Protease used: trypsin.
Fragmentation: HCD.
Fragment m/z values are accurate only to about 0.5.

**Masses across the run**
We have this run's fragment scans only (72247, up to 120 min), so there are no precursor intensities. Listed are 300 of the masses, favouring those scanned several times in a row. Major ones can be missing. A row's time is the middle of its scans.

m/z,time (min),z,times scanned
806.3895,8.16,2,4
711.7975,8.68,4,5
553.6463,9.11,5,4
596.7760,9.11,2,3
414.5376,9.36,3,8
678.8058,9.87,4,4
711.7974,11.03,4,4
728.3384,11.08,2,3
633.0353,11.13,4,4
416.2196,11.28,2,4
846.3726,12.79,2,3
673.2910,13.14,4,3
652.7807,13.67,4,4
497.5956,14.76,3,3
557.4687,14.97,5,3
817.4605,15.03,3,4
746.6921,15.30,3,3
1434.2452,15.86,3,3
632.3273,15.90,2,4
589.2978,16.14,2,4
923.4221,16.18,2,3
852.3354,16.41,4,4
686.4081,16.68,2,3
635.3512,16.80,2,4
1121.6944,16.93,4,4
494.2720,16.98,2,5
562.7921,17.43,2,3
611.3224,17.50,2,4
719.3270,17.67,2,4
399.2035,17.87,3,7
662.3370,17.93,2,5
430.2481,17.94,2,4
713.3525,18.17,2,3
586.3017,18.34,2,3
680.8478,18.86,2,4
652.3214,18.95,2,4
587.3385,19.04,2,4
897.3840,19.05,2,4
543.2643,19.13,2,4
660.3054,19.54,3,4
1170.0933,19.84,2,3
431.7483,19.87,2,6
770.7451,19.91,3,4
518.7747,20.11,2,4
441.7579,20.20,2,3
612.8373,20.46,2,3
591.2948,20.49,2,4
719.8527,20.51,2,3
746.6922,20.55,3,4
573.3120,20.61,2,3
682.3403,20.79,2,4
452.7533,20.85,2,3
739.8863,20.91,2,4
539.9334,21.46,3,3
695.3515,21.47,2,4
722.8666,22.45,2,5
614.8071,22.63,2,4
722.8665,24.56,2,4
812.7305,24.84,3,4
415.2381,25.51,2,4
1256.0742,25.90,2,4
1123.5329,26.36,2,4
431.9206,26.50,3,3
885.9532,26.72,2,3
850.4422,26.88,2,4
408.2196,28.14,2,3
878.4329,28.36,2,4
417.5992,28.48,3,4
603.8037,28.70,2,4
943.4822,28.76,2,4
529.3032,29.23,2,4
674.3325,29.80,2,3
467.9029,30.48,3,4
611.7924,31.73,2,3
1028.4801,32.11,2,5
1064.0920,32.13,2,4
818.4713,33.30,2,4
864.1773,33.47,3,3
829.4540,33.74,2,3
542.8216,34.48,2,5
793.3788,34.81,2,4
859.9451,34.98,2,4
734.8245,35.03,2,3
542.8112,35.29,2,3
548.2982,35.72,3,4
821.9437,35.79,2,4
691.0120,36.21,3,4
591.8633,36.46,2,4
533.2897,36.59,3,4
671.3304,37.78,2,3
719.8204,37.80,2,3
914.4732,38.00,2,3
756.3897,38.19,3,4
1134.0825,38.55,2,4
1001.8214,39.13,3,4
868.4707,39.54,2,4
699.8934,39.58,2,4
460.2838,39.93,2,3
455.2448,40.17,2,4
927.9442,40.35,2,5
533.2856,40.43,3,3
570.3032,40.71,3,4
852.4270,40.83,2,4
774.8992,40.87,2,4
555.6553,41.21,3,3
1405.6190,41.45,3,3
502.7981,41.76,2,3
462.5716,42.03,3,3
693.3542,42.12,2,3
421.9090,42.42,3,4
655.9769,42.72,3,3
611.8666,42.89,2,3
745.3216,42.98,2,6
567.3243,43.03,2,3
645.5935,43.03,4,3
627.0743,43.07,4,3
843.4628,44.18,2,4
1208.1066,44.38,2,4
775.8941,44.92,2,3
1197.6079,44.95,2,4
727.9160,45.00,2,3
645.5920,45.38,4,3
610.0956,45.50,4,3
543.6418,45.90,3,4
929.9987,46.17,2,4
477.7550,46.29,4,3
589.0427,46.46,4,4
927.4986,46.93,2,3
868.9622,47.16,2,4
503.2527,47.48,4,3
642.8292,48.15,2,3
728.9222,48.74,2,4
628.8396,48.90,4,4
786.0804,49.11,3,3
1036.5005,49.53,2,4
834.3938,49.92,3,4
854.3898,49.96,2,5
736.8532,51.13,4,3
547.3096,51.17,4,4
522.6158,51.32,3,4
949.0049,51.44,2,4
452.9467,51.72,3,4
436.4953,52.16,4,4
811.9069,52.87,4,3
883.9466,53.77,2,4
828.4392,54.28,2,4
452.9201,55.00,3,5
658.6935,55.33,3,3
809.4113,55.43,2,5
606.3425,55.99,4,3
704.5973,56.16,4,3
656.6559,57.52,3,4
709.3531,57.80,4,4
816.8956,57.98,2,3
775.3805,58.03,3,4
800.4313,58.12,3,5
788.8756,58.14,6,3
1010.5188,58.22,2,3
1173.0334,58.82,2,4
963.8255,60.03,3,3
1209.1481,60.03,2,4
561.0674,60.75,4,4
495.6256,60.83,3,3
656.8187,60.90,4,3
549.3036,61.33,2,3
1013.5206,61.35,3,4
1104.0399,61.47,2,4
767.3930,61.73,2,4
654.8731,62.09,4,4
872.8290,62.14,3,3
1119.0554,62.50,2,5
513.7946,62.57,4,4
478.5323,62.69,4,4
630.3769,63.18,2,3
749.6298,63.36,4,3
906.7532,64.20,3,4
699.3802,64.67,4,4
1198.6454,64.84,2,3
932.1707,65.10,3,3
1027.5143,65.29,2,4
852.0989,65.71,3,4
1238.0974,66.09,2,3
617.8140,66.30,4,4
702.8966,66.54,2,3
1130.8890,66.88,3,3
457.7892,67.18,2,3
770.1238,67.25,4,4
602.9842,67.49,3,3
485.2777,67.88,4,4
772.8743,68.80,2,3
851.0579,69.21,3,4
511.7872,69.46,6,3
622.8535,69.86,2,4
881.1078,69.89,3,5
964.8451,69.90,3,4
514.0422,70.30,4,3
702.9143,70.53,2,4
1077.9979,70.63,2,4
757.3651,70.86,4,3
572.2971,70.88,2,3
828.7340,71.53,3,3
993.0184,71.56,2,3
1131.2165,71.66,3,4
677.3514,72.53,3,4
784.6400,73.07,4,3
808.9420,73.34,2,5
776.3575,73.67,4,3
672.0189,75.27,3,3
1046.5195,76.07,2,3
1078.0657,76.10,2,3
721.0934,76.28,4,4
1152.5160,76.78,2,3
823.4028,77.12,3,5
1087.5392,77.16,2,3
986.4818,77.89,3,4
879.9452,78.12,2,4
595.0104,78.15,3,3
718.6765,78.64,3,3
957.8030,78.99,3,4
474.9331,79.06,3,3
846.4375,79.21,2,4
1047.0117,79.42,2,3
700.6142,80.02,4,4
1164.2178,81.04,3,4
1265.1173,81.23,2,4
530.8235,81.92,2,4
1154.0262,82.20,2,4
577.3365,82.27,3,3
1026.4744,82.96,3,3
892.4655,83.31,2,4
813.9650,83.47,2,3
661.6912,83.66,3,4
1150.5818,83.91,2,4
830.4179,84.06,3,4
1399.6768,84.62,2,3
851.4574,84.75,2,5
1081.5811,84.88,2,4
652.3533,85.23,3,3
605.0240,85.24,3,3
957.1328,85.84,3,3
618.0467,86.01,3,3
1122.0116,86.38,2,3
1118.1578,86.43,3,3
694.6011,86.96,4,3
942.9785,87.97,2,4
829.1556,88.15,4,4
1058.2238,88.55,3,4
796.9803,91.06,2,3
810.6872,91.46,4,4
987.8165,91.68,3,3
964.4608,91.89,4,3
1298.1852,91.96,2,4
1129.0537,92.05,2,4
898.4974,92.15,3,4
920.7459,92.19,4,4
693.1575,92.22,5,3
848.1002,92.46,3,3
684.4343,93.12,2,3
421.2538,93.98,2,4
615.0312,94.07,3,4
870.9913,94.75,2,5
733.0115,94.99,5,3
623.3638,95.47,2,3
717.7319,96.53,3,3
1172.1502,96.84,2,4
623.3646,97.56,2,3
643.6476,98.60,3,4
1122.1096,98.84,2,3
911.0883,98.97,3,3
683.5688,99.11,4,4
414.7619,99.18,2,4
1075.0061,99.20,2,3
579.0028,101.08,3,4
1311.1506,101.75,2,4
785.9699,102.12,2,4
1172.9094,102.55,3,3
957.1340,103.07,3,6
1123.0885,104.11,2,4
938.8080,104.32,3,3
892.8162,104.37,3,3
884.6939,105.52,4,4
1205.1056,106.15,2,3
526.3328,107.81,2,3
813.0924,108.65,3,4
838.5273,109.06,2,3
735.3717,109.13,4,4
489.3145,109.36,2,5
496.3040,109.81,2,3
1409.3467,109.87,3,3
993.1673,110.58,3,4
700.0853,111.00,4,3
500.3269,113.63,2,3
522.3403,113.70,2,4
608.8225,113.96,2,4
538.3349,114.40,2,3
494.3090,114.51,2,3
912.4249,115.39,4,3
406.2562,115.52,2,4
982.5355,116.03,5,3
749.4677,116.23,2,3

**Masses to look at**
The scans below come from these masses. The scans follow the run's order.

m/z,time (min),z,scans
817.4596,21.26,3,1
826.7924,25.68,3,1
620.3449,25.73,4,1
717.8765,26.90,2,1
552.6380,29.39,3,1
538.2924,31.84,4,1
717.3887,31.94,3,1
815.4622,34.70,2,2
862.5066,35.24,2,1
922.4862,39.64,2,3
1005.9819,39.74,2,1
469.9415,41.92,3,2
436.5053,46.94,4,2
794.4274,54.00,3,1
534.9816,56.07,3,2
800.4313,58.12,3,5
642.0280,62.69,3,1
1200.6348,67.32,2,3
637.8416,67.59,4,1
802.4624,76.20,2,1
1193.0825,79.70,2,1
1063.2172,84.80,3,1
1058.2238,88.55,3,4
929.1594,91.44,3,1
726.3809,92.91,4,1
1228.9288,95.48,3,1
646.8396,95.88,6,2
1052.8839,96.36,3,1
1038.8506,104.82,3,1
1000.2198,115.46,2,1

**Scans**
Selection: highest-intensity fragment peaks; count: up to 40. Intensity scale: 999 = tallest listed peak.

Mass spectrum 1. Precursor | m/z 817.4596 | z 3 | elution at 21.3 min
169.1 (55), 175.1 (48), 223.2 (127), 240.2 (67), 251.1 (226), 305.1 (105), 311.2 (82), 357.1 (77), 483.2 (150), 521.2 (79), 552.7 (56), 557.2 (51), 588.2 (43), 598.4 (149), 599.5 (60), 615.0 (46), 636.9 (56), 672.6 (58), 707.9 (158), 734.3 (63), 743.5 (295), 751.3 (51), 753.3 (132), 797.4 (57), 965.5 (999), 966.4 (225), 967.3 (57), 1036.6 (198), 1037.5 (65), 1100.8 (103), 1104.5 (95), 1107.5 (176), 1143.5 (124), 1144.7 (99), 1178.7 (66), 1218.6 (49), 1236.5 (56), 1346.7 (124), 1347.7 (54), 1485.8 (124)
Peak annotations: 175.1 is y1, 598.4 is y6, 797.4 is y8, 965.5 is y10, 1036.6 is y11, 1107.5 is y12, 1178.7 is y13, 1346.7 is y15, 753.3 is y17^2, 588.2 is y19^3, 1100.8 is y24^2, 251.1 is b2, 521.2 is b5, 1104.5 is b11, 552.7 is b11^2, 636.9 is b13^2, 672.6 is b14^2, 707.9 is b15^2, 1485.8 is b16, 743.5 is b16^2, 305.1 is b3-NH3, 223.2 is a2, 483.2 is y5-H2O or y10^2, 599.5 is y6 M+1, 966.4 is y10 M+1, 1037.5 is y11 M+1, 1347.7 is y15 M+1
Assignment: HLAKAPAKESAPAAAAPAAQPALAAR (0.90)

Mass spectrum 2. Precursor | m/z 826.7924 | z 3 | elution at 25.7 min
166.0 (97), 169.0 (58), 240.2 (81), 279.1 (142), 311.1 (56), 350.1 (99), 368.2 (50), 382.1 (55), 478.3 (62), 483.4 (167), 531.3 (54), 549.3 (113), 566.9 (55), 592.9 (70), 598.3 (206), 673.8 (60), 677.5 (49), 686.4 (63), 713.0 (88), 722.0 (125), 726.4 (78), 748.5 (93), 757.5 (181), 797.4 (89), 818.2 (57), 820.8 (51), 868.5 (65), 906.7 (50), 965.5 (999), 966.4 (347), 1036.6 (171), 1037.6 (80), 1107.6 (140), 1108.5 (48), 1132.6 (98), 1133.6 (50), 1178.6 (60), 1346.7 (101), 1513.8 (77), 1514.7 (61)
Compared with scan 1, this peptide measures about 28.00 Da heavier. Shared peaks include scan 1's y6, y8, y10, y11, y12, y13 and y15. Shifted by that mass, divided by the ion's charge: scan 1's b2 to 279.1, b5 to 549.3, b11 to 1132.6, b11^2 to 566.9, b14^2 to 686.4.
Peak annotations: 598.3 is y6, 726.4 is y7, 797.4 is y8, 868.5 is y9, 965.5 is y10, 483.4 is y10^2, 1036.6 is y11, 1107.6 is y12, 1178.6 is y13, 1346.7 is y15, 673.8 is y15^2, 166.0 is b1, 279.1 is b2, 350.1 is b3, 478.3 is b4, 549.3 is b5, 1132.6 is b11, 566.9 is b11^2, 686.4 is b14^2, 722.0 is b15^2, 1513.8 is b16, 757.5 is b16^2, 677.5 is b14-H2O^2, 713.0 is b15-H2O^2, 748.5 is b16-H2O^2, 820.8 is prec-H2O^3, 966.4 is y10 M+1, 1037.6 is y11 M+1, 1108.5 is y12 M+1, 1133.6 is b11 M+1, 1514.7 is b16 M+1
Assignment: (fo)-HLAKAPAKESAPAAAAPAAQPALAAR (0.85) / something else (0.15)

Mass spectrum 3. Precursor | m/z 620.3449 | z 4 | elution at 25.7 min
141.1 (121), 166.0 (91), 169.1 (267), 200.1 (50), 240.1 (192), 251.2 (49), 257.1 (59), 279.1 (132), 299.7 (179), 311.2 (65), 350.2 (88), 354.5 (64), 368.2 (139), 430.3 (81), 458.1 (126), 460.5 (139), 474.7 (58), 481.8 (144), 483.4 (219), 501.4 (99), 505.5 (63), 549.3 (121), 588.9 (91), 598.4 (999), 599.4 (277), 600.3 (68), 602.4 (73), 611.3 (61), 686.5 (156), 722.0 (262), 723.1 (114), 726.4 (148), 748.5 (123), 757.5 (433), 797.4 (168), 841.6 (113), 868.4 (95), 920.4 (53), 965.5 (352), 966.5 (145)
Same neutral mass as scan 2, in a different charge state and at about the same time. The peaks in common include scan 2's b14^2, b15^2, b16^2, y6, y7, y8, y10 and y10^2.
Peak annotations: 430.3 is y4, 501.4 is y5, 598.4 is y6, 299.7 is y6^2, 726.4 is y7, 797.4 is y8, 965.5 is y10, 483.4 is y10^2, 166.0 is b1, 279.1 is b2, 350.2 is b3, 549.3 is b5, 686.5 is b14^2, 458.1 is b14^3, 722.0 is b15^2, 481.8 is b15^3, 757.5 is b16^2, 505.5 is b16^3, 841.6 is b18^2, 748.5 is b16-H2O^2, 599.4 is y6 M+1, 966.5 is y10 M+1
Assignment: (fo)-HLAKAPAKESAPAAAAPAAQPALAAR (0.85) / something else (0.15)

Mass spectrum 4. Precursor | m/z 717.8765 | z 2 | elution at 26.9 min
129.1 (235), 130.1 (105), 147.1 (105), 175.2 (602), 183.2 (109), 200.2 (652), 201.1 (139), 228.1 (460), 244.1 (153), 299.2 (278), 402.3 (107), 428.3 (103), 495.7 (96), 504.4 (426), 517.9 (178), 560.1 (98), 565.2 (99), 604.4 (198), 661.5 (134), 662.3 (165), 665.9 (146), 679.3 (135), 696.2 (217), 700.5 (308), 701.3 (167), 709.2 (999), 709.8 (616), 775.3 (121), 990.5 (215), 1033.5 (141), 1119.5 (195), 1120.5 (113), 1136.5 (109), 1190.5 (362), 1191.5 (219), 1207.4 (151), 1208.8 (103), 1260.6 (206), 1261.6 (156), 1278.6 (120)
Peak annotations: 175.2 is y1, 565.2 is y4, 679.3 is y5, 504.4 is y8^2, 1136.5 is y9, 1207.4 is y10, 604.4 is y10^2, 228.1 is b2, 299.2 is b3, 428.3 is b4, 1260.6 is b11, 662.3 is y5-NH3, 775.3 is y6-NH3, 990.5 is y8-NH3, 1119.5 is y9-NH3, 1190.5 is y10-NH3, 200.2 is a2, 709.2 is prec-H2O^2, 709.8 is prec-NH3^2, 1120.5 is y9-NH3 M+1, 1191.5 is y10-NH3 M+1, 1261.6 is b11 M+1
Assignment: NLAENTLNAYRR (0.99)

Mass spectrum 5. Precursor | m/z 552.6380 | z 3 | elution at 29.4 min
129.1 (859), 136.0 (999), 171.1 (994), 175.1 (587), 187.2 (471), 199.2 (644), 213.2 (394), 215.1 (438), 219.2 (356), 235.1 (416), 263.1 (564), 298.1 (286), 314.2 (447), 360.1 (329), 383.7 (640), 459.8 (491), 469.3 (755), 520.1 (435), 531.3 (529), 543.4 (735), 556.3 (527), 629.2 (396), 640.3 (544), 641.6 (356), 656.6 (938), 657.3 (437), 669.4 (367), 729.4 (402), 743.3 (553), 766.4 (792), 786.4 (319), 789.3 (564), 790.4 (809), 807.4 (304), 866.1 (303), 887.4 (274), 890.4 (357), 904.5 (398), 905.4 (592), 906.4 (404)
Peak annotations: 469.3 is y4, 556.3 is y5, 669.4 is y6, 766.4 is y7, 383.7 is y7^2, 656.6 is y12^2, 531.3 is b5, 743.3 is b7, 890.4 is b8, 129.1 is y1-H2O
Assignment: SKESVPDFPLSPPKK (0.99)

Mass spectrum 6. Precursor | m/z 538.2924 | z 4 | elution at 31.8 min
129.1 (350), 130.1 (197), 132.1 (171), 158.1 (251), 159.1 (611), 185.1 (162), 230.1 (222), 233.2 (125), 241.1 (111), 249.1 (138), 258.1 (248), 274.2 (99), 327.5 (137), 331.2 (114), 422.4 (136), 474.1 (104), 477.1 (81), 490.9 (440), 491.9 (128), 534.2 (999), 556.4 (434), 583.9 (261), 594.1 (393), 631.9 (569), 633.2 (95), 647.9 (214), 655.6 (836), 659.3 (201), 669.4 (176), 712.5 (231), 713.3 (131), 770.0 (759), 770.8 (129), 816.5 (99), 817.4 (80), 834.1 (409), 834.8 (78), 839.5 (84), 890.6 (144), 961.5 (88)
Peak annotations: 331.2 is y2, 422.4 is y7^2, 490.9 is y8^2, 583.9 is y10^2, 647.9 is y11^2, 712.5 is y12^2, 770.0 is y13^2, 834.1 is y14^2, 556.4 is y14^3, 890.6 is y15^2, 594.1 is y15^3, 631.9 is y16^3, 655.6 is y17^3, 258.1 is b2, 158.1 is y1-NH3, 230.1 is a2, 159.1 is imm W
Assignment: WALLKDEQSVHQIAAERR (0.99)

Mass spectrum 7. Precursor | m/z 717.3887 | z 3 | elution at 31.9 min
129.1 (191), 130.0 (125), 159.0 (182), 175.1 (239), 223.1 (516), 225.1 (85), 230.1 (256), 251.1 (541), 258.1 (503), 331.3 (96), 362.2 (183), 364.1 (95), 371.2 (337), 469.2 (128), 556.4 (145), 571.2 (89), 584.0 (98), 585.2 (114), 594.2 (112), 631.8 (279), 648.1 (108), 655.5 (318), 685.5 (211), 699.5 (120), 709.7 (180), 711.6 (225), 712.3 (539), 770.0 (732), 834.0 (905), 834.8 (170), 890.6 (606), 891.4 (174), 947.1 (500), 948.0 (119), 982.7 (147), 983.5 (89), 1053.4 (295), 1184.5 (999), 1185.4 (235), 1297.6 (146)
The same neutral mass as scan 6, at another charge and at about the same time. Recurring here: scan 6's y11^2, y12^2, y13^2, y14^2, y14^3, y15^2, y16^3 and y17^3.
Peak annotations: 175.1 is y1, 331.3 is y2, 584.0 is y10^2, 648.1 is y11^2, 712.3 is y12^2, 770.0 is y13^2, 834.0 is y14^2, 556.4 is y14^3, 890.6 is y15^2, 947.1 is y16^2, 631.8 is y16^3, 982.7 is y17^2, 655.5 is y17^3, 258.1 is b2, 371.2 is b3, 364.1 is b6^2, 585.2 is y5-NH3, 1053.4 is b9-H2O, 230.1 is a2, 699.5 is a6, 594.2 is y15^3 or b5-H2O, 711.6 is prec-H2O^3, 159.0 is imm W
Assignment: WALLKDEQSVHQIAAERR (0.99)

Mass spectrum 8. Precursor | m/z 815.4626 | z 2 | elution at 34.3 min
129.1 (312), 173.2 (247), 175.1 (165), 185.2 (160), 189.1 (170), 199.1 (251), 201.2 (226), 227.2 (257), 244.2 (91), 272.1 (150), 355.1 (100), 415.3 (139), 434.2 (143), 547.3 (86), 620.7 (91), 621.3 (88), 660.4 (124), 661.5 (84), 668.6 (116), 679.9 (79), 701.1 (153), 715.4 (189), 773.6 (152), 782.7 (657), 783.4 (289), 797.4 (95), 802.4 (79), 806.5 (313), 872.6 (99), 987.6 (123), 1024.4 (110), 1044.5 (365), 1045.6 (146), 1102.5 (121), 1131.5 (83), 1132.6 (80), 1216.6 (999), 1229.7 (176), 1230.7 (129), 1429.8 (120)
Peak annotations: 175.1 is y1, 434.2 is y4, 547.3 is y5, 660.4 is y6, 773.6 is y7, 872.6 is y8, 987.6 is y9, 1044.5 is y10, 1229.7 is y12, 679.9 is y13^2, 1429.8 is y14, 715.4 is y14^2, 201.2 is b2, 272.1 is b3, 173.2 is a2, 244.2 is a3, 806.5 is prec-H2O^2, 1045.6 is y10 M+1, 1230.7 is y12 M+1
Assignment: TVAEGKGN(deam)VILIGTTR (0.98)

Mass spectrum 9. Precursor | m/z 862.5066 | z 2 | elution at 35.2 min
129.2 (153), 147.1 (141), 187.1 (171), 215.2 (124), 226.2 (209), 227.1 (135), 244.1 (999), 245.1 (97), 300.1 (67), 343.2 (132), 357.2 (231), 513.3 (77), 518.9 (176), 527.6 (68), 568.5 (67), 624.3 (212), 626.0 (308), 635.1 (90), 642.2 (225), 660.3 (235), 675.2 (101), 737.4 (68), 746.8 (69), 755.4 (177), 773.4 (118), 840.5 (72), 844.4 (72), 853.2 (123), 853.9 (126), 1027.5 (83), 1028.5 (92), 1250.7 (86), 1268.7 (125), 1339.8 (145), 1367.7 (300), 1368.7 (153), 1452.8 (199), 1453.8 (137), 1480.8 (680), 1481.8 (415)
Peak annotations: 147.1 is y1, 244.1 is y2, 357.2 is y3, 215.2 is b2, 1268.7 is b12, 635.1 is b12^2, 1367.7 is b13, 1480.8 is b14, 226.2 is y2-H2O, 1250.7 is b12-H2O, 626.0 is b12-H2O^2, 187.1 is a2, 1339.8 is a13, 1452.8 is a14, 755.4 is y14^2 or a7, 1368.7 is b13 M+1, 1481.8 is b14 M+1
Assignment: TLPLRTTVNNGTVLPK (0.90)

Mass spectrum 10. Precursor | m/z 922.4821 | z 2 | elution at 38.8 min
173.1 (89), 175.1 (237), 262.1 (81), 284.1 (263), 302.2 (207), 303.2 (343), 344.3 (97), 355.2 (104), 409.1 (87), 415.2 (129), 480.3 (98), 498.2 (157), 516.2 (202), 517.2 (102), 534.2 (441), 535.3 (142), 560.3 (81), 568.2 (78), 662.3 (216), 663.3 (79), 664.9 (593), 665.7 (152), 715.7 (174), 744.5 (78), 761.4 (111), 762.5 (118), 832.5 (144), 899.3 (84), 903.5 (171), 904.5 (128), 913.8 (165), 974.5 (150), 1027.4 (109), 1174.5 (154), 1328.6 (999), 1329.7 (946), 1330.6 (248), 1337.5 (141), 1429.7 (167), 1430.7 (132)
Peak annotations: 175.1 is y1, 534.2 is y4, 662.3 is y5, 761.4 is y6, 832.5 is y7, 903.5 is y8, 974.5 is y9, 1328.6 is y12, 664.9 is y12^2, 1429.7 is y13, 715.7 is y13^2, 173.1 is b2, 302.2 is b3, 415.2 is b4, 516.2 is b5, 744.5 is y6-NH3, 284.1 is b3-H2O, 498.2 is b5-H2O, 535.3 is y4 M+1, 663.3 is y5 M+1, 1329.7 is y12 M+1, 1430.7 is y13 M+1
Assignment: ATELTPEQAAAVKPFDR (0.99)

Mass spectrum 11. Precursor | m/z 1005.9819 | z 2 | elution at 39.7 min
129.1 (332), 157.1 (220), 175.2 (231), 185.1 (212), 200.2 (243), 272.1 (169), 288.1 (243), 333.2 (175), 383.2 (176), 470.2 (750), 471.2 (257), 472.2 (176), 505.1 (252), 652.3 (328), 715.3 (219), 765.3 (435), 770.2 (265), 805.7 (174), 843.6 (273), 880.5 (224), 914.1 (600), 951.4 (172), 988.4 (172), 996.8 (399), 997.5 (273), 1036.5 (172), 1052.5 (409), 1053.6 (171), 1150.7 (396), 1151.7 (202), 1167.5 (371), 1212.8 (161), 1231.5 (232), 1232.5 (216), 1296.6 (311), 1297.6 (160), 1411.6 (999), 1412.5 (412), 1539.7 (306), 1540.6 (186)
Peak annotations: 175.2 is y1, 333.2 is y3, 505.1 is y5, 652.3 is y6, 765.3 is y7, 880.5 is y8, 951.4 is y9, 1052.5 is y10, 1167.5 is y11, 1296.6 is y12, 1411.6 is y13, 1539.7 is y14, 770.2 is y14^2, 914.1 is y17^2, 185.1 is b2, 272.1 is b3, 472.2 is b5, 715.3 is b7, 383.2 is b4-H2O, 157.1 is a2 or y1-H2O, 996.8 is prec-H2O^2, 1053.6 is y10 M+1, 1297.6 is y12 M+1, 1412.5 is y13 M+1, 1540.6 is y14 M+1
Assignment: AISEAKDEDTADIFTAASR (0.99)

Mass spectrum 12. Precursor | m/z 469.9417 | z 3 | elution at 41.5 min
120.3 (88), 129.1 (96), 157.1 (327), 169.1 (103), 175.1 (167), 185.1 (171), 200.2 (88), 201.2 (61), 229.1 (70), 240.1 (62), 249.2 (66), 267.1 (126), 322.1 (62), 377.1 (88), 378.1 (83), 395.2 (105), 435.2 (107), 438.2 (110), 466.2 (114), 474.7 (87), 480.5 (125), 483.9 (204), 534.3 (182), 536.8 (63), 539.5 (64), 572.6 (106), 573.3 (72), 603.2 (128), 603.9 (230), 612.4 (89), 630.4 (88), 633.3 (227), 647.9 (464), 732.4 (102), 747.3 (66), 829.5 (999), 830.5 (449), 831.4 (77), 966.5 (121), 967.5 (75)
Peak annotations: 175.1 is y1, 322.1 is y2, 435.2 is y3, 534.3 is y4, 633.3 is y5, 732.4 is y6, 829.5 is y7, 966.5 is y8, 483.9 is y8^2, 612.4 is y10^2, 647.9 is y11^2, 185.1 is b2, 438.2 is b8^2, 747.3 is a7, 157.1 is a2 or y1-H2O, 830.5 is y7 M+1, 967.5 is y8 M+1
Assignment: LAQ(deam)QHPVVVLFR (0.60) / LAQQ(deam)HPVVVLFR (0.40)

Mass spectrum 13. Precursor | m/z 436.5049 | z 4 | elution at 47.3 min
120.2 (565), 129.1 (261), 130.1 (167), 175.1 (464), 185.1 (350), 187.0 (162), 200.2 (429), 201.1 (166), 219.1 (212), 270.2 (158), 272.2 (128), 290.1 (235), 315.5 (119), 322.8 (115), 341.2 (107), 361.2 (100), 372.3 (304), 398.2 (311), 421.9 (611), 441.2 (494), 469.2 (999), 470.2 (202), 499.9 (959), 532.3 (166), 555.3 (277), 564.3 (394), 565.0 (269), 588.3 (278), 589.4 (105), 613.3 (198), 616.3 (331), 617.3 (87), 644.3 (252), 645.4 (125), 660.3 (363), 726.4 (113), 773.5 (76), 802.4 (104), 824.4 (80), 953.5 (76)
Peak annotations: 175.1 is y1, 290.1 is y2, 372.3 is y6^2, 421.9 is y7^2, 499.9 is y9^2, 564.3 is y10^2, 270.2 is b2, 398.2 is b3, 469.2 is b4, 616.3 is b5, 802.4 is b7, 272.2 is y2-H2O, 613.3 is y5-NH3, 726.4 is y6-NH3, 824.4 is y7-H2O, 555.3 is y10-H2O^2, 129.1 is a1, 441.2 is a4, 588.3 is a5, 120.2 is imm F, 470.2 is b4 M+1, 617.3 is b5 M+1
Assignment: RLQAFEGVVIAIRN(deam)R (0.99)

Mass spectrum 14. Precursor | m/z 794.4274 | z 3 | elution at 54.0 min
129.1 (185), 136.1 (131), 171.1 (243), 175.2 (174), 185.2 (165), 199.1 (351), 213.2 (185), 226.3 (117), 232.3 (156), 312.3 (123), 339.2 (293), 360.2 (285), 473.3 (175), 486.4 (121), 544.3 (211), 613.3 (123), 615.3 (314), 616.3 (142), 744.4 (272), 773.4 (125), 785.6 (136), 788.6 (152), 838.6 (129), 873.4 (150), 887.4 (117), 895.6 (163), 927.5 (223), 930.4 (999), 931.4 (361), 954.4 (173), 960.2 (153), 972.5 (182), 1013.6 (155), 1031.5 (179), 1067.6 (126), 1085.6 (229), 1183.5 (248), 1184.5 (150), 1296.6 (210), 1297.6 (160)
Peak annotations: 175.2 is y1, 232.3 is y2, 360.2 is y3, 473.3 is y4, 544.3 is y5, 615.3 is y6, 744.4 is y7, 873.4 is y8, 930.4 is y9, 1183.5 is y12, 1296.6 is y13, 199.1 is b2, 312.3 is b3, 972.5 is b9, 1085.6 is b10, 1067.6 is b10-H2O, 171.1 is a2, 788.6 is prec-H2O^3, 616.3 is y6 M+1, 931.4 is y9 M+1, 1184.5 is y12 M+1, 1297.6 is y13 M+1
Assignment: VVINKDTTTIID(-h2o)GVGEEAAIQGR (0.85) / something else (0.15)

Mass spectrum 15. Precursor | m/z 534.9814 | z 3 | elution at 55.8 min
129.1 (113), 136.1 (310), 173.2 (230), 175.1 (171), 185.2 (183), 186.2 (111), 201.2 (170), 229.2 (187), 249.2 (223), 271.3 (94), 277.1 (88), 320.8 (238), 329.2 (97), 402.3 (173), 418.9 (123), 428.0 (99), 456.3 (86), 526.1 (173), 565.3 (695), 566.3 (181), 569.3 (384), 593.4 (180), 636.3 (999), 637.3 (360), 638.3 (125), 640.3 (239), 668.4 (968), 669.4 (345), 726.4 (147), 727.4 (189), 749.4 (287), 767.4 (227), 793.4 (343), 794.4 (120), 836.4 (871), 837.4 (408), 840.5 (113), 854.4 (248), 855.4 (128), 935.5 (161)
Peak annotations: 175.1 is y1, 402.3 is y3, 565.3 is y4, 636.3 is y5, 749.4 is y6, 836.4 is y7, 935.5 is y8, 456.3 is b4, 569.3 is b5, 668.4 is b6, 767.4 is b7, 854.4 is b8, 428.0 is b8^2, 185.2 is a2, 418.9 is y7^2 or b8-H2O^2, 136.1 is imm Y, 566.3 is y4 M+1, 637.3 is y5 M+1, 669.4 is b6 M+1, 837.4 is y7 M+1, 855.4 is b8 M+1
Assignment: (ac)-VAKDLVVSLAYQVR (0.65) / VAK(ac)DLVVSLAYQVR (0.15) / something else (0.20)

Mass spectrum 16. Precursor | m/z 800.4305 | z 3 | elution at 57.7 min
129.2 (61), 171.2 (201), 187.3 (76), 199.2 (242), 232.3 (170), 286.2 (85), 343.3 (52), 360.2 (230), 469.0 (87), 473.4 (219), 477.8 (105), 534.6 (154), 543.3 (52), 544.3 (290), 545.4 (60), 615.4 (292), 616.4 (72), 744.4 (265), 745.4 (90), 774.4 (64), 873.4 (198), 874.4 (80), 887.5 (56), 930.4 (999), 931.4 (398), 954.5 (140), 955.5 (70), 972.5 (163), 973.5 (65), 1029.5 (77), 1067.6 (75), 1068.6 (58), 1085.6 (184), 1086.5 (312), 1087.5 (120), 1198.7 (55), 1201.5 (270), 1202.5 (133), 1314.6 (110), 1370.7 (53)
Against scan 14, this peptide measures about 18.01 Da heavier. The peaks in common include that scan's y2, y3, y4, y5, y6, y7, y8 and y9. Moved by the same mass: that scan's y12 to 1201.5, y13 to 1314.6.
Peak annotations: 232.3 is y2, 360.2 is y3, 473.4 is y4, 544.3 is y5, 615.4 is y6, 744.4 is y7, 873.4 is y8, 930.4 is y9, 1029.5 is y10, 1086.5 is y11, 1201.5 is y12, 1314.6 is y13, 199.2 is b2, 972.5 is b9, 1085.6 is b10, 543.3 is b10^2, 1198.7 is b11, 1370.7 is b13, 343.3 is y3-NH3, 954.5 is b9-H2O, 477.8 is b9-H2O^2, 1067.6 is b10-H2O, 171.2 is a2, 545.4 is y5 M+1, 616.4 is y6 M+1, 745.4 is y7 M+1, 874.4 is y8 M+1, 931.4 is y9 M+1, 973.5 is b9 M+1, 1087.5 is y11 M+1, 1202.5 is y12 M+1
Assignment: VVINKDTTTIIDGVGEEAAIQGR (0.99)

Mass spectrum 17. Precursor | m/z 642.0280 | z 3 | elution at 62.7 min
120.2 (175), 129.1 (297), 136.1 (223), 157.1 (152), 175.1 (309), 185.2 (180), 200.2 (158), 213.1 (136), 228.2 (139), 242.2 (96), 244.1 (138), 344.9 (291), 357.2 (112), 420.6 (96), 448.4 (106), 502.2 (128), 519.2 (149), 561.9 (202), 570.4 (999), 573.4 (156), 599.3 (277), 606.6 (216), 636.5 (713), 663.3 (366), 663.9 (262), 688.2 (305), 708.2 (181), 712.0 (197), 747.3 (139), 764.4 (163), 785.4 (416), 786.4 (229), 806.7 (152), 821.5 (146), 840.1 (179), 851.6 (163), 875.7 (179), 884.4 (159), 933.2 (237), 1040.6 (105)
Peak annotations: 175.1 is y1, 502.2 is y5, 573.4 is y6, 785.4 is y8, 663.3 is y13^2, 884.4 is y17^2, 357.2 is b3, 599.3 is b5, 570.4 is b10^2, 712.0 is b13^2, 747.3 is b14^2, 157.1 is y1-H2O, 129.1 is a1, 200.2 is a2, 228.2 is b2 or y2-H2O, 840.1 is b16^2 or y16-H2O^2, 875.7 is b17^2 or y17-H2O^2, 786.4 is y8 M+1
Assignment: RAELEAK(ac)LADVLAAANAR (0.45) / something else (0.55)

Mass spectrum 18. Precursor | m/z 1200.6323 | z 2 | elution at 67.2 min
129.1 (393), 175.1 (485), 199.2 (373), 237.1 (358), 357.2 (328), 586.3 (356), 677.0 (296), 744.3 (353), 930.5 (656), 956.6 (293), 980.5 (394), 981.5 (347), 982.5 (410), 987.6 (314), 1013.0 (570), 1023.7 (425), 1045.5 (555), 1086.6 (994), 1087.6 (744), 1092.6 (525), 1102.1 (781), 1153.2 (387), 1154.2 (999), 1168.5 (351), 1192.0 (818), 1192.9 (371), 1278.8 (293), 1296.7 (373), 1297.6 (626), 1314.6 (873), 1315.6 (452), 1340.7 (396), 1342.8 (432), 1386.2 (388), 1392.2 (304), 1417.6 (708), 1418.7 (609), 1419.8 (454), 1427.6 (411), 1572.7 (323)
Against scan 16, this peptide measures about 0.98 Da heavier. Recurring here: scan 16's b2, y7, y9 and y13.
Peak annotations: 175.1 is y1, 744.3 is y7, 930.5 is y9, 1314.6 is y13, 1427.6 is y14, 987.6 is y19^2, 1045.5 is y20^2, 199.2 is b2, 956.6 is b9-NH3, 1296.7 is b12-H2O, 1086.6 is y11 or b10, 1315.6 is y13 M+1
Assignment: VVIN(deam)KDTTTIIDGVGEEAAIQGR (0.85) / something else (0.15)

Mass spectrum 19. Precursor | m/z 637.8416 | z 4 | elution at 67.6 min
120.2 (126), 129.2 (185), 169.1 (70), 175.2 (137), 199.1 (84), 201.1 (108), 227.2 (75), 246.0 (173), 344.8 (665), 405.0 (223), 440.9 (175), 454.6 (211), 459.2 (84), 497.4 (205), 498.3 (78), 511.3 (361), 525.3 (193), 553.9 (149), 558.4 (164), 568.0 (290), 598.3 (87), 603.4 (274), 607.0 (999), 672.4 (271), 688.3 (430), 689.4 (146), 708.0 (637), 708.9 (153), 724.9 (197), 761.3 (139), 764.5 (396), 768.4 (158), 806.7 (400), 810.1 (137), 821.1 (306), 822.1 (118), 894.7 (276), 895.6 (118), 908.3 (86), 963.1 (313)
Peak annotations: 175.2 is y1, 688.3 is y5, 344.8 is y5^2, 558.4 is y9^2, 607.0 is y10^2, 405.0 is y10^3, 672.4 is y11^2, 708.0 is y12^2, 764.5 is y13^2, 821.1 is y14^2, 894.7 is y15^2, 963.1 is y16^2, 806.7 is y20^3, 246.0 is b2, 761.3 is b6, 908.3 is b7, 454.6 is b7^2, 511.3 is b8^2, 568.0 is b9^2, 603.4 is b10^2, 459.2 is a4, 120.2 is imm F, 689.4 is y5 M+1
Assignment: MNLQHHFLIAMPALQDPIFRR (0.99)

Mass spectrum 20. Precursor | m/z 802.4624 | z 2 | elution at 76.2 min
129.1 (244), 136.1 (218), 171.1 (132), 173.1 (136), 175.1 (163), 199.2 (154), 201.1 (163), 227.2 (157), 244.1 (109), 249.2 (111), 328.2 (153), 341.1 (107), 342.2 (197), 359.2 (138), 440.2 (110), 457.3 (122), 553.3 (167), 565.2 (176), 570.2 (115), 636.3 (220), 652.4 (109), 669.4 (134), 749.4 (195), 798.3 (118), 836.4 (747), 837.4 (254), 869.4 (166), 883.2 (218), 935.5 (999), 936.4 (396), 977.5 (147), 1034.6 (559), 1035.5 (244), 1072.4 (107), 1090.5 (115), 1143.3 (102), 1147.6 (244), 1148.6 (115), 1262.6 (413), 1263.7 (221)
Peak annotations: 175.1 is y1, 565.2 is y4, 636.3 is y5, 749.4 is y6, 836.4 is y7, 935.5 is y8, 1034.6 is y9, 1147.6 is y10, 1262.6 is y11, 171.1 is b2, 342.2 is b3, 457.3 is b4, 570.2 is b5, 669.4 is b6, 440.2 is b4-NH3, 553.3 is b5-NH3, 652.4 is b6-NH3, 136.1 is imm Y, 936.4 is y8 M+1, 1035.5 is y9 M+1, 1148.6 is y10 M+1, 1263.7 is y11 M+1
Assignment: VAK(carb)DLVVSLAYQVR (0.90)

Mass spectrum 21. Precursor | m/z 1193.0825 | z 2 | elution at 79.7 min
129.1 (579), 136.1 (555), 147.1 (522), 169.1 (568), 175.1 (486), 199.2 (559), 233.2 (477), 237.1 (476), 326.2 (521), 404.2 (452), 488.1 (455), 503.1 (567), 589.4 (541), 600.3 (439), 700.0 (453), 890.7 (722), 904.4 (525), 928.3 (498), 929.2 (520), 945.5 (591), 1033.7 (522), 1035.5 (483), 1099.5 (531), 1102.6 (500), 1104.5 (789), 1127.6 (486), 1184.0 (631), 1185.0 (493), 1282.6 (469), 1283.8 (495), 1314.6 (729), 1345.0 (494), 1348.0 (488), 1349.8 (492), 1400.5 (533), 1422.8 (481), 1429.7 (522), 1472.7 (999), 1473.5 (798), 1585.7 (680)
Peak annotations: 147.1 is y1, 404.2 is y3, 1102.6 is y9, 1314.6 is y11, 1472.7 is y13, 1585.7 is y14, 600.3 is b5, 129.1 is y1-H2O, 1184.0 is prec-H2O^2, 136.1 is imm Y, 1473.5 is y13 M+1
Assignment: TGFYMSLIGTPDEQRVADAWK (0.90)

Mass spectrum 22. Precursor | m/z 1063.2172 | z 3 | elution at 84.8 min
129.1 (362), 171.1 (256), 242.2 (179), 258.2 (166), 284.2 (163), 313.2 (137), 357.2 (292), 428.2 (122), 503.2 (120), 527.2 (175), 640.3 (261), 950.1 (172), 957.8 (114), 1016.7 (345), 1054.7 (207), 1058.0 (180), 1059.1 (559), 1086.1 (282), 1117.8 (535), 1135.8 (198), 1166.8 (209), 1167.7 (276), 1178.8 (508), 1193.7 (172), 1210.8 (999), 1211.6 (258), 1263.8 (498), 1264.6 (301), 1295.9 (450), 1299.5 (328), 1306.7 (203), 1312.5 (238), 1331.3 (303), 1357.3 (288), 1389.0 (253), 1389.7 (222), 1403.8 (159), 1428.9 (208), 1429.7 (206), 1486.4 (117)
Peak annotations: 640.3 is y17^3, 1016.7 is y18^2, 1117.8 is y20^2, 1210.8 is y22^2, 1295.9 is y24^2, 1331.3 is y25^2, 1389.0 is y26^2, 171.1 is b2, 284.2 is b3, 527.2 is b5, 129.1 is y1-H2O, 258.2 is y2-NH3, 357.2 is y3-NH3, 503.2 is y4-H2O
Assignment: VALQDAGLSVSDIDDVILVGGQTRM(ox)PM(ox)VQK (0.90)

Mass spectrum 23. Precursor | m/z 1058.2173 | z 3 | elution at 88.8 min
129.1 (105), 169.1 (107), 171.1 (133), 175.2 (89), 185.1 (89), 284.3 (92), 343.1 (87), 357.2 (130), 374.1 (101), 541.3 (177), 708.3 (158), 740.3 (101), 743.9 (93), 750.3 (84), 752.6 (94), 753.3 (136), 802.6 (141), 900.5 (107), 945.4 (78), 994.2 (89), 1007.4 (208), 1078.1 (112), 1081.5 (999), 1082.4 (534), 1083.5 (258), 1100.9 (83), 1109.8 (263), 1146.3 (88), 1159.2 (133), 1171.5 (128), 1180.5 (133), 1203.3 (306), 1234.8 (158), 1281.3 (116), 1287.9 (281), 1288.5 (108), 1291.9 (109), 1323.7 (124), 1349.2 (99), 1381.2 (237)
Peak annotations: 1007.4 is y8, 1203.3 is y22^2, 802.6 is y22^3, 1288.5 is y24^2, 1323.7 is y25^2, 1381.2 is y26^2, 171.1 is b2, 284.3 is b3, 129.1 is y1-H2O, 357.2 is y3-H2O
Assignment: VALQDAGLSVSDIDDVILVGGQTRM(ox)PMVQ(deam)K (0.10) / VALQDAGLSVSDIDDVILVGGQ(deam)TRM(ox)PMVQK (0.10) / VALQDAGLSVSDIDDVILVGGQTRM(ox)PMVQK as its M+1 isotope (0.10) / something else (0.70)

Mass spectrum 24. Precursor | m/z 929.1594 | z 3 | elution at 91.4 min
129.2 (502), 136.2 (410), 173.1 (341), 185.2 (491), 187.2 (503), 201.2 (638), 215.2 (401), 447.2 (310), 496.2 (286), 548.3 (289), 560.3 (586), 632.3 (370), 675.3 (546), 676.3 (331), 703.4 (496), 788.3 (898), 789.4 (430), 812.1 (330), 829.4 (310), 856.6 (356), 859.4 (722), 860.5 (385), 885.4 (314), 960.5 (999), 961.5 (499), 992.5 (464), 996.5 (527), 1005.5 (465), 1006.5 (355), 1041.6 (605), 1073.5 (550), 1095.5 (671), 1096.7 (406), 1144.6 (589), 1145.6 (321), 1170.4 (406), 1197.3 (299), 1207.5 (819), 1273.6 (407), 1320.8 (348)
Peak annotations: 447.2 is y4, 560.3 is y5, 675.3 is y6, 788.3 is y7, 859.4 is y8, 960.5 is y9, 1073.5 is y10, 1144.6 is y11, 1273.6 is y12, 996.5 is b10, 548.3 is b11^2, 856.6 is b17^2, 1095.5 is y22^2 or b11, 789.4 is y7 M+1, 860.5 is y8 M+1, 961.5 is y9 M+1, 1145.6 is y11 M+1
Assignment: EVRLPSGGSIVIDSTEALTAIDINSAR as its M+1 isotope (0.35) / something else (0.65)

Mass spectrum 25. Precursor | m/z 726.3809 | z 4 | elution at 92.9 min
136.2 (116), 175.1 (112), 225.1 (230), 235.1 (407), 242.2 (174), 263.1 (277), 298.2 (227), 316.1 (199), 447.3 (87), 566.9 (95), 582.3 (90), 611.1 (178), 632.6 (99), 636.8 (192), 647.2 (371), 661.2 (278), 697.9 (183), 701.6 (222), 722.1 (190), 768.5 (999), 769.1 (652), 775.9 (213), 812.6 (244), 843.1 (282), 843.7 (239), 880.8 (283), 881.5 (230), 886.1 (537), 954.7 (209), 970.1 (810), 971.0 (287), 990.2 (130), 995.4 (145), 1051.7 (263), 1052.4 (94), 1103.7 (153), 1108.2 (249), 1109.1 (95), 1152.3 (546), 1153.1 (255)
Peak annotations: 175.1 is y1, 812.6 is y13^2, 886.1 is y14^2, 954.7 is y15^2, 636.8 is y15^3, 990.2 is y16^2, 1103.7 is y19^2, 1152.3 is y20^2, 880.8 is y23^3, 263.1 is b2, 995.4 is b10, 566.9 is b11^2, 769.1 is b14^2, 582.3 is b5-H2O, 235.1 is a2, 722.1 is prec-H2O^4
Assignment: DFLSHPGGIAHFEQLRLFFESSLVR (0.90)

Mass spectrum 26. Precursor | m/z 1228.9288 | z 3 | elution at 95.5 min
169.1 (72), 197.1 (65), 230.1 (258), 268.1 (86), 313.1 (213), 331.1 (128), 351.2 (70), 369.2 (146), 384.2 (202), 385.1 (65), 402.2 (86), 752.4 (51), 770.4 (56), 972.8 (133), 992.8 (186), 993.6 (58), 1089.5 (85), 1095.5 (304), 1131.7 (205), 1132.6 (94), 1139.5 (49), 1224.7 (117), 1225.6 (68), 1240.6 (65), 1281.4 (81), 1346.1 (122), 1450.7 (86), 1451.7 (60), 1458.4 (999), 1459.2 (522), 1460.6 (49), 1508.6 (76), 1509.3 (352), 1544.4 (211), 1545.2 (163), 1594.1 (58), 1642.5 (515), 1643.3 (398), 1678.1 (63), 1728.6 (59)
Peak annotations: 992.8 is y18^2, 1131.7 is y20^2, 1224.7 is y22^2, 1281.4 is y23^2, 1346.1 is y24^2, 1458.4 is y26^2, 972.8 is y26^3, 1508.6 is y27^2, 1544.4 is y28^2, 1594.1 is y29^2, 1642.5 is y30^2, 1095.5 is y30^3, 1678.1 is y31^2, 1728.6 is y32^2, 230.1 is b2, 331.1 is b3, 402.2 is b4, 770.4 is b8, 1089.5 is y30-H2O^3, 313.1 is b3-H2O, 384.2 is b4-H2O, 752.4 is b8-H2O
Assignment: TQTAPVATPQELAN(deam)YDAIIFGTPTRFGNMSGQMR (0.25) / TQTAPVATPQELANYDAIIFGTPTRFGN(deam)MSGQMR (0.05) / TQTAPVATPQELANYDAIIFGTPTRFGNMSGQ(deam)MR (0.05) / something else (0.65)

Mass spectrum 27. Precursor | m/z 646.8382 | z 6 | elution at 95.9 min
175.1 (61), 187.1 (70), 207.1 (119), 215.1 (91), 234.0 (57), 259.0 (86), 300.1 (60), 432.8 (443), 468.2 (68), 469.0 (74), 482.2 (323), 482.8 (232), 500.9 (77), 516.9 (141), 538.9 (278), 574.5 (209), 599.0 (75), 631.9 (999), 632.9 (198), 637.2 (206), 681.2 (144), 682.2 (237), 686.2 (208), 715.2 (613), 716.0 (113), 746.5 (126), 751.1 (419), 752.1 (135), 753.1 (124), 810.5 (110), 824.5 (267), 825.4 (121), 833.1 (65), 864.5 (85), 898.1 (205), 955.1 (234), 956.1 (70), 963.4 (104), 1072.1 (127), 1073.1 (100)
Peak annotations: 175.1 is y1, 516.9 is y9^2, 751.1 is y13^2, 824.5 is y14^2, 898.1 is y15^2, 955.1 is y16^2, 686.2 is y17^3, 1072.1 is y18^2, 715.2 is y18^3, 864.5 is b8, 432.8 is b8^2, 963.4 is b9, 482.2 is b9^2, 538.9 is b10^2, 631.9 is b12^2, 810.5 is b15^2, 574.5 is b11^2 or y10^2
Assignment: SGLRHAIEVLADVEEISFNFFHSEDVVRHPVVAR as its M+1 isotope (0.75) / SGLRHAIEVLADVEEISFN(deam)FFHSEDVVRHPVVAR (0.10) / something else (0.15)

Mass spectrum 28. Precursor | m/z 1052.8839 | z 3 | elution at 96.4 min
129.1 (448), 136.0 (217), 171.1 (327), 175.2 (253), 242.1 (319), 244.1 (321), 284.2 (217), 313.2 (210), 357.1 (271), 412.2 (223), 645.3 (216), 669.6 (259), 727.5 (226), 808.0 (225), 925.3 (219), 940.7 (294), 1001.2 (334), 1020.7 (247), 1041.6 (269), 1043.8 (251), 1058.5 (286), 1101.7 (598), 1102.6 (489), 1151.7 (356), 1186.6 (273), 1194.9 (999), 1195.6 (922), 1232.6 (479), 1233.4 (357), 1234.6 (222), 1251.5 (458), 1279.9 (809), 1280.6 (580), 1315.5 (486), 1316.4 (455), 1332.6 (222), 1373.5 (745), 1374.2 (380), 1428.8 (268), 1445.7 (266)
Peak annotations: 1332.6 is y12, 1445.7 is y13, 1001.2 is y18^2, 1058.5 is y19^2, 1151.7 is y21^2, 1194.9 is y22^2, 1251.5 is y23^2, 1279.9 is y24^2, 1315.5 is y25^2, 1373.5 is y26^2, 171.1 is b2, 284.2 is b3, 412.2 is b4, 1041.6 is b11, 129.1 is y1-H2O, 357.1 is y3-H2O
Assignment: VALQDAGLSVSDIDDVILVGGQTRMPMVQ(deam)K (0.50) / VALQDAGLSVSDIDDVILVGGQ(deam)TRMPMVQK (0.30) / something else (0.20)

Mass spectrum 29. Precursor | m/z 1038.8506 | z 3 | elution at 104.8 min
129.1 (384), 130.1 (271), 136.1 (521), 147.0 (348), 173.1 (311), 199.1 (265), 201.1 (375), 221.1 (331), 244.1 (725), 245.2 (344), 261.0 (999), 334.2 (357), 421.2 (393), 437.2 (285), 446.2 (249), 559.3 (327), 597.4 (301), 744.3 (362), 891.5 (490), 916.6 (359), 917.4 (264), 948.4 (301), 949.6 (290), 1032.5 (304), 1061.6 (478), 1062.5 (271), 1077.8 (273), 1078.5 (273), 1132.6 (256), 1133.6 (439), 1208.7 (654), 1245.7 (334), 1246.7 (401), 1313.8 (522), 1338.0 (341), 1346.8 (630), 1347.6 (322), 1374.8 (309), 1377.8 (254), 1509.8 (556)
Peak annotations: 147.0 is y1, 261.0 is y2, 136.1 is b2^2, 597.4 is b5, 744.3 is b6, 891.5 is b7, 446.2 is b7^2, 948.4 is b8, 1061.6 is b9, 1208.7 is b10, 1077.8 is b18^2, 1313.8 is b22^2, 1377.8 is b23^2, 437.2 is b7-H2O^2, 129.1 is a1, 1032.5 is prec-H2O^3, 1062.5 is b9 M+1
Assignment: RIQQAFFGLFTGETEDKWGWLDQVNQ as its M+1 isotope (0.90)

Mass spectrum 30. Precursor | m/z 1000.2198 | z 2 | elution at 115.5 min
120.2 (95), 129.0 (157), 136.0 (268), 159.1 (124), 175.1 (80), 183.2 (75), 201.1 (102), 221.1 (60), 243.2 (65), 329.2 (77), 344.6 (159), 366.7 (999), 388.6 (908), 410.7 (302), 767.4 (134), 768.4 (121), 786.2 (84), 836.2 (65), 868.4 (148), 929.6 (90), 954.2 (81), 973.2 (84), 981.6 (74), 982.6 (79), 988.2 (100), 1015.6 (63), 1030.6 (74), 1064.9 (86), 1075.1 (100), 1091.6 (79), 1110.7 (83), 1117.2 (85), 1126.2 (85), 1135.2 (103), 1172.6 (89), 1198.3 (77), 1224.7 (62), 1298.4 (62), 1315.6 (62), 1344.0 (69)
Peak annotations: no assignments
Assignment: no peptide assigned

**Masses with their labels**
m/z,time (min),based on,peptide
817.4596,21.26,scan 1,HLAKAPAKESAPAAAAPAAQPALAAR
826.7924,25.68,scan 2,(fo)-HLAKAPAKESAPAAAAPAAQPALAAR
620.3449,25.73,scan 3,(fo)-HLAKAPAKESAPAAAAPAAQPALAAR
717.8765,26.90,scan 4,NLAENTLNAYRR
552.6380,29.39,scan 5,SKESVPDFPLSPPKK
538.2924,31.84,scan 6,WALLKDEQSVHQIAAERR
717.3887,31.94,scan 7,WALLKDEQSVHQIAAERR
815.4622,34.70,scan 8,TVAEGKGN(deam)VILIGTTR
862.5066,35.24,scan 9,TLPLRTTVNNGTVLPK
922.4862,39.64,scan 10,ATELTPEQAAAVKPFDR
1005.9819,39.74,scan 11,AISEAKDEDTADIFTAASR
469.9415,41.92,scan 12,LAQ(deam)QHPVVVLFR (site uncertain)
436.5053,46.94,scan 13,RLQAFEGVVIAIRN(deam)R
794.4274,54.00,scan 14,VVINKDTTTIID(-h2o)GVGEEAAIQGR
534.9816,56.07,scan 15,(ac)-VAKDLVVSLAYQVR (uncertain)
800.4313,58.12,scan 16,VVINKDTTTIIDGVGEEAAIQGR
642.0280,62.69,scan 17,RAELEAK(ac)LADVLAAANAR (only a guess)
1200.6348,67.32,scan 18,VVIN(deam)KDTTTIIDGVGEEAAIQGR
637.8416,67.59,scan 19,MNLQHHFLIAMPALQDPIFRR
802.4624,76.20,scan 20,VAK(carb)DLVVSLAYQVR
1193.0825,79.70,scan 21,TGFYMSLIGTPDEQRVADAWK
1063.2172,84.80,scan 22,VALQDAGLSVSDIDDVILVGGQTRM(ox)PM(ox)VQK
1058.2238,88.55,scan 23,VALQDAGLSVSDIDDVILVGGQTRM(ox)PMVQ(deam)K (only a guess)
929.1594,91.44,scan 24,EVRLPSGGSIVIDSTEALTAIDINSAR as its M+1 isotope (only a guess)
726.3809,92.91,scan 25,DFLSHPGGIAHFEQLRLFFESSLVR
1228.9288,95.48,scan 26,TQTAPVATPQELAN(deam)YDAIIFGTPTRFGNMSGQMR (only a guess)
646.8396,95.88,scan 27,SGLRHAIEVLADVEEISFNFFHSEDVVRHPVVAR as its M+1 isotope (uncertain)
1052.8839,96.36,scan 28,VALQDAGLSVSDIDDVILVGGQTRMPMVQ(deam)K (only a guess)
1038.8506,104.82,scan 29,RIQQAFFGLFTGETEDKWGWLDQVNQ as its M+1 isotope
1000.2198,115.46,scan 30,unknown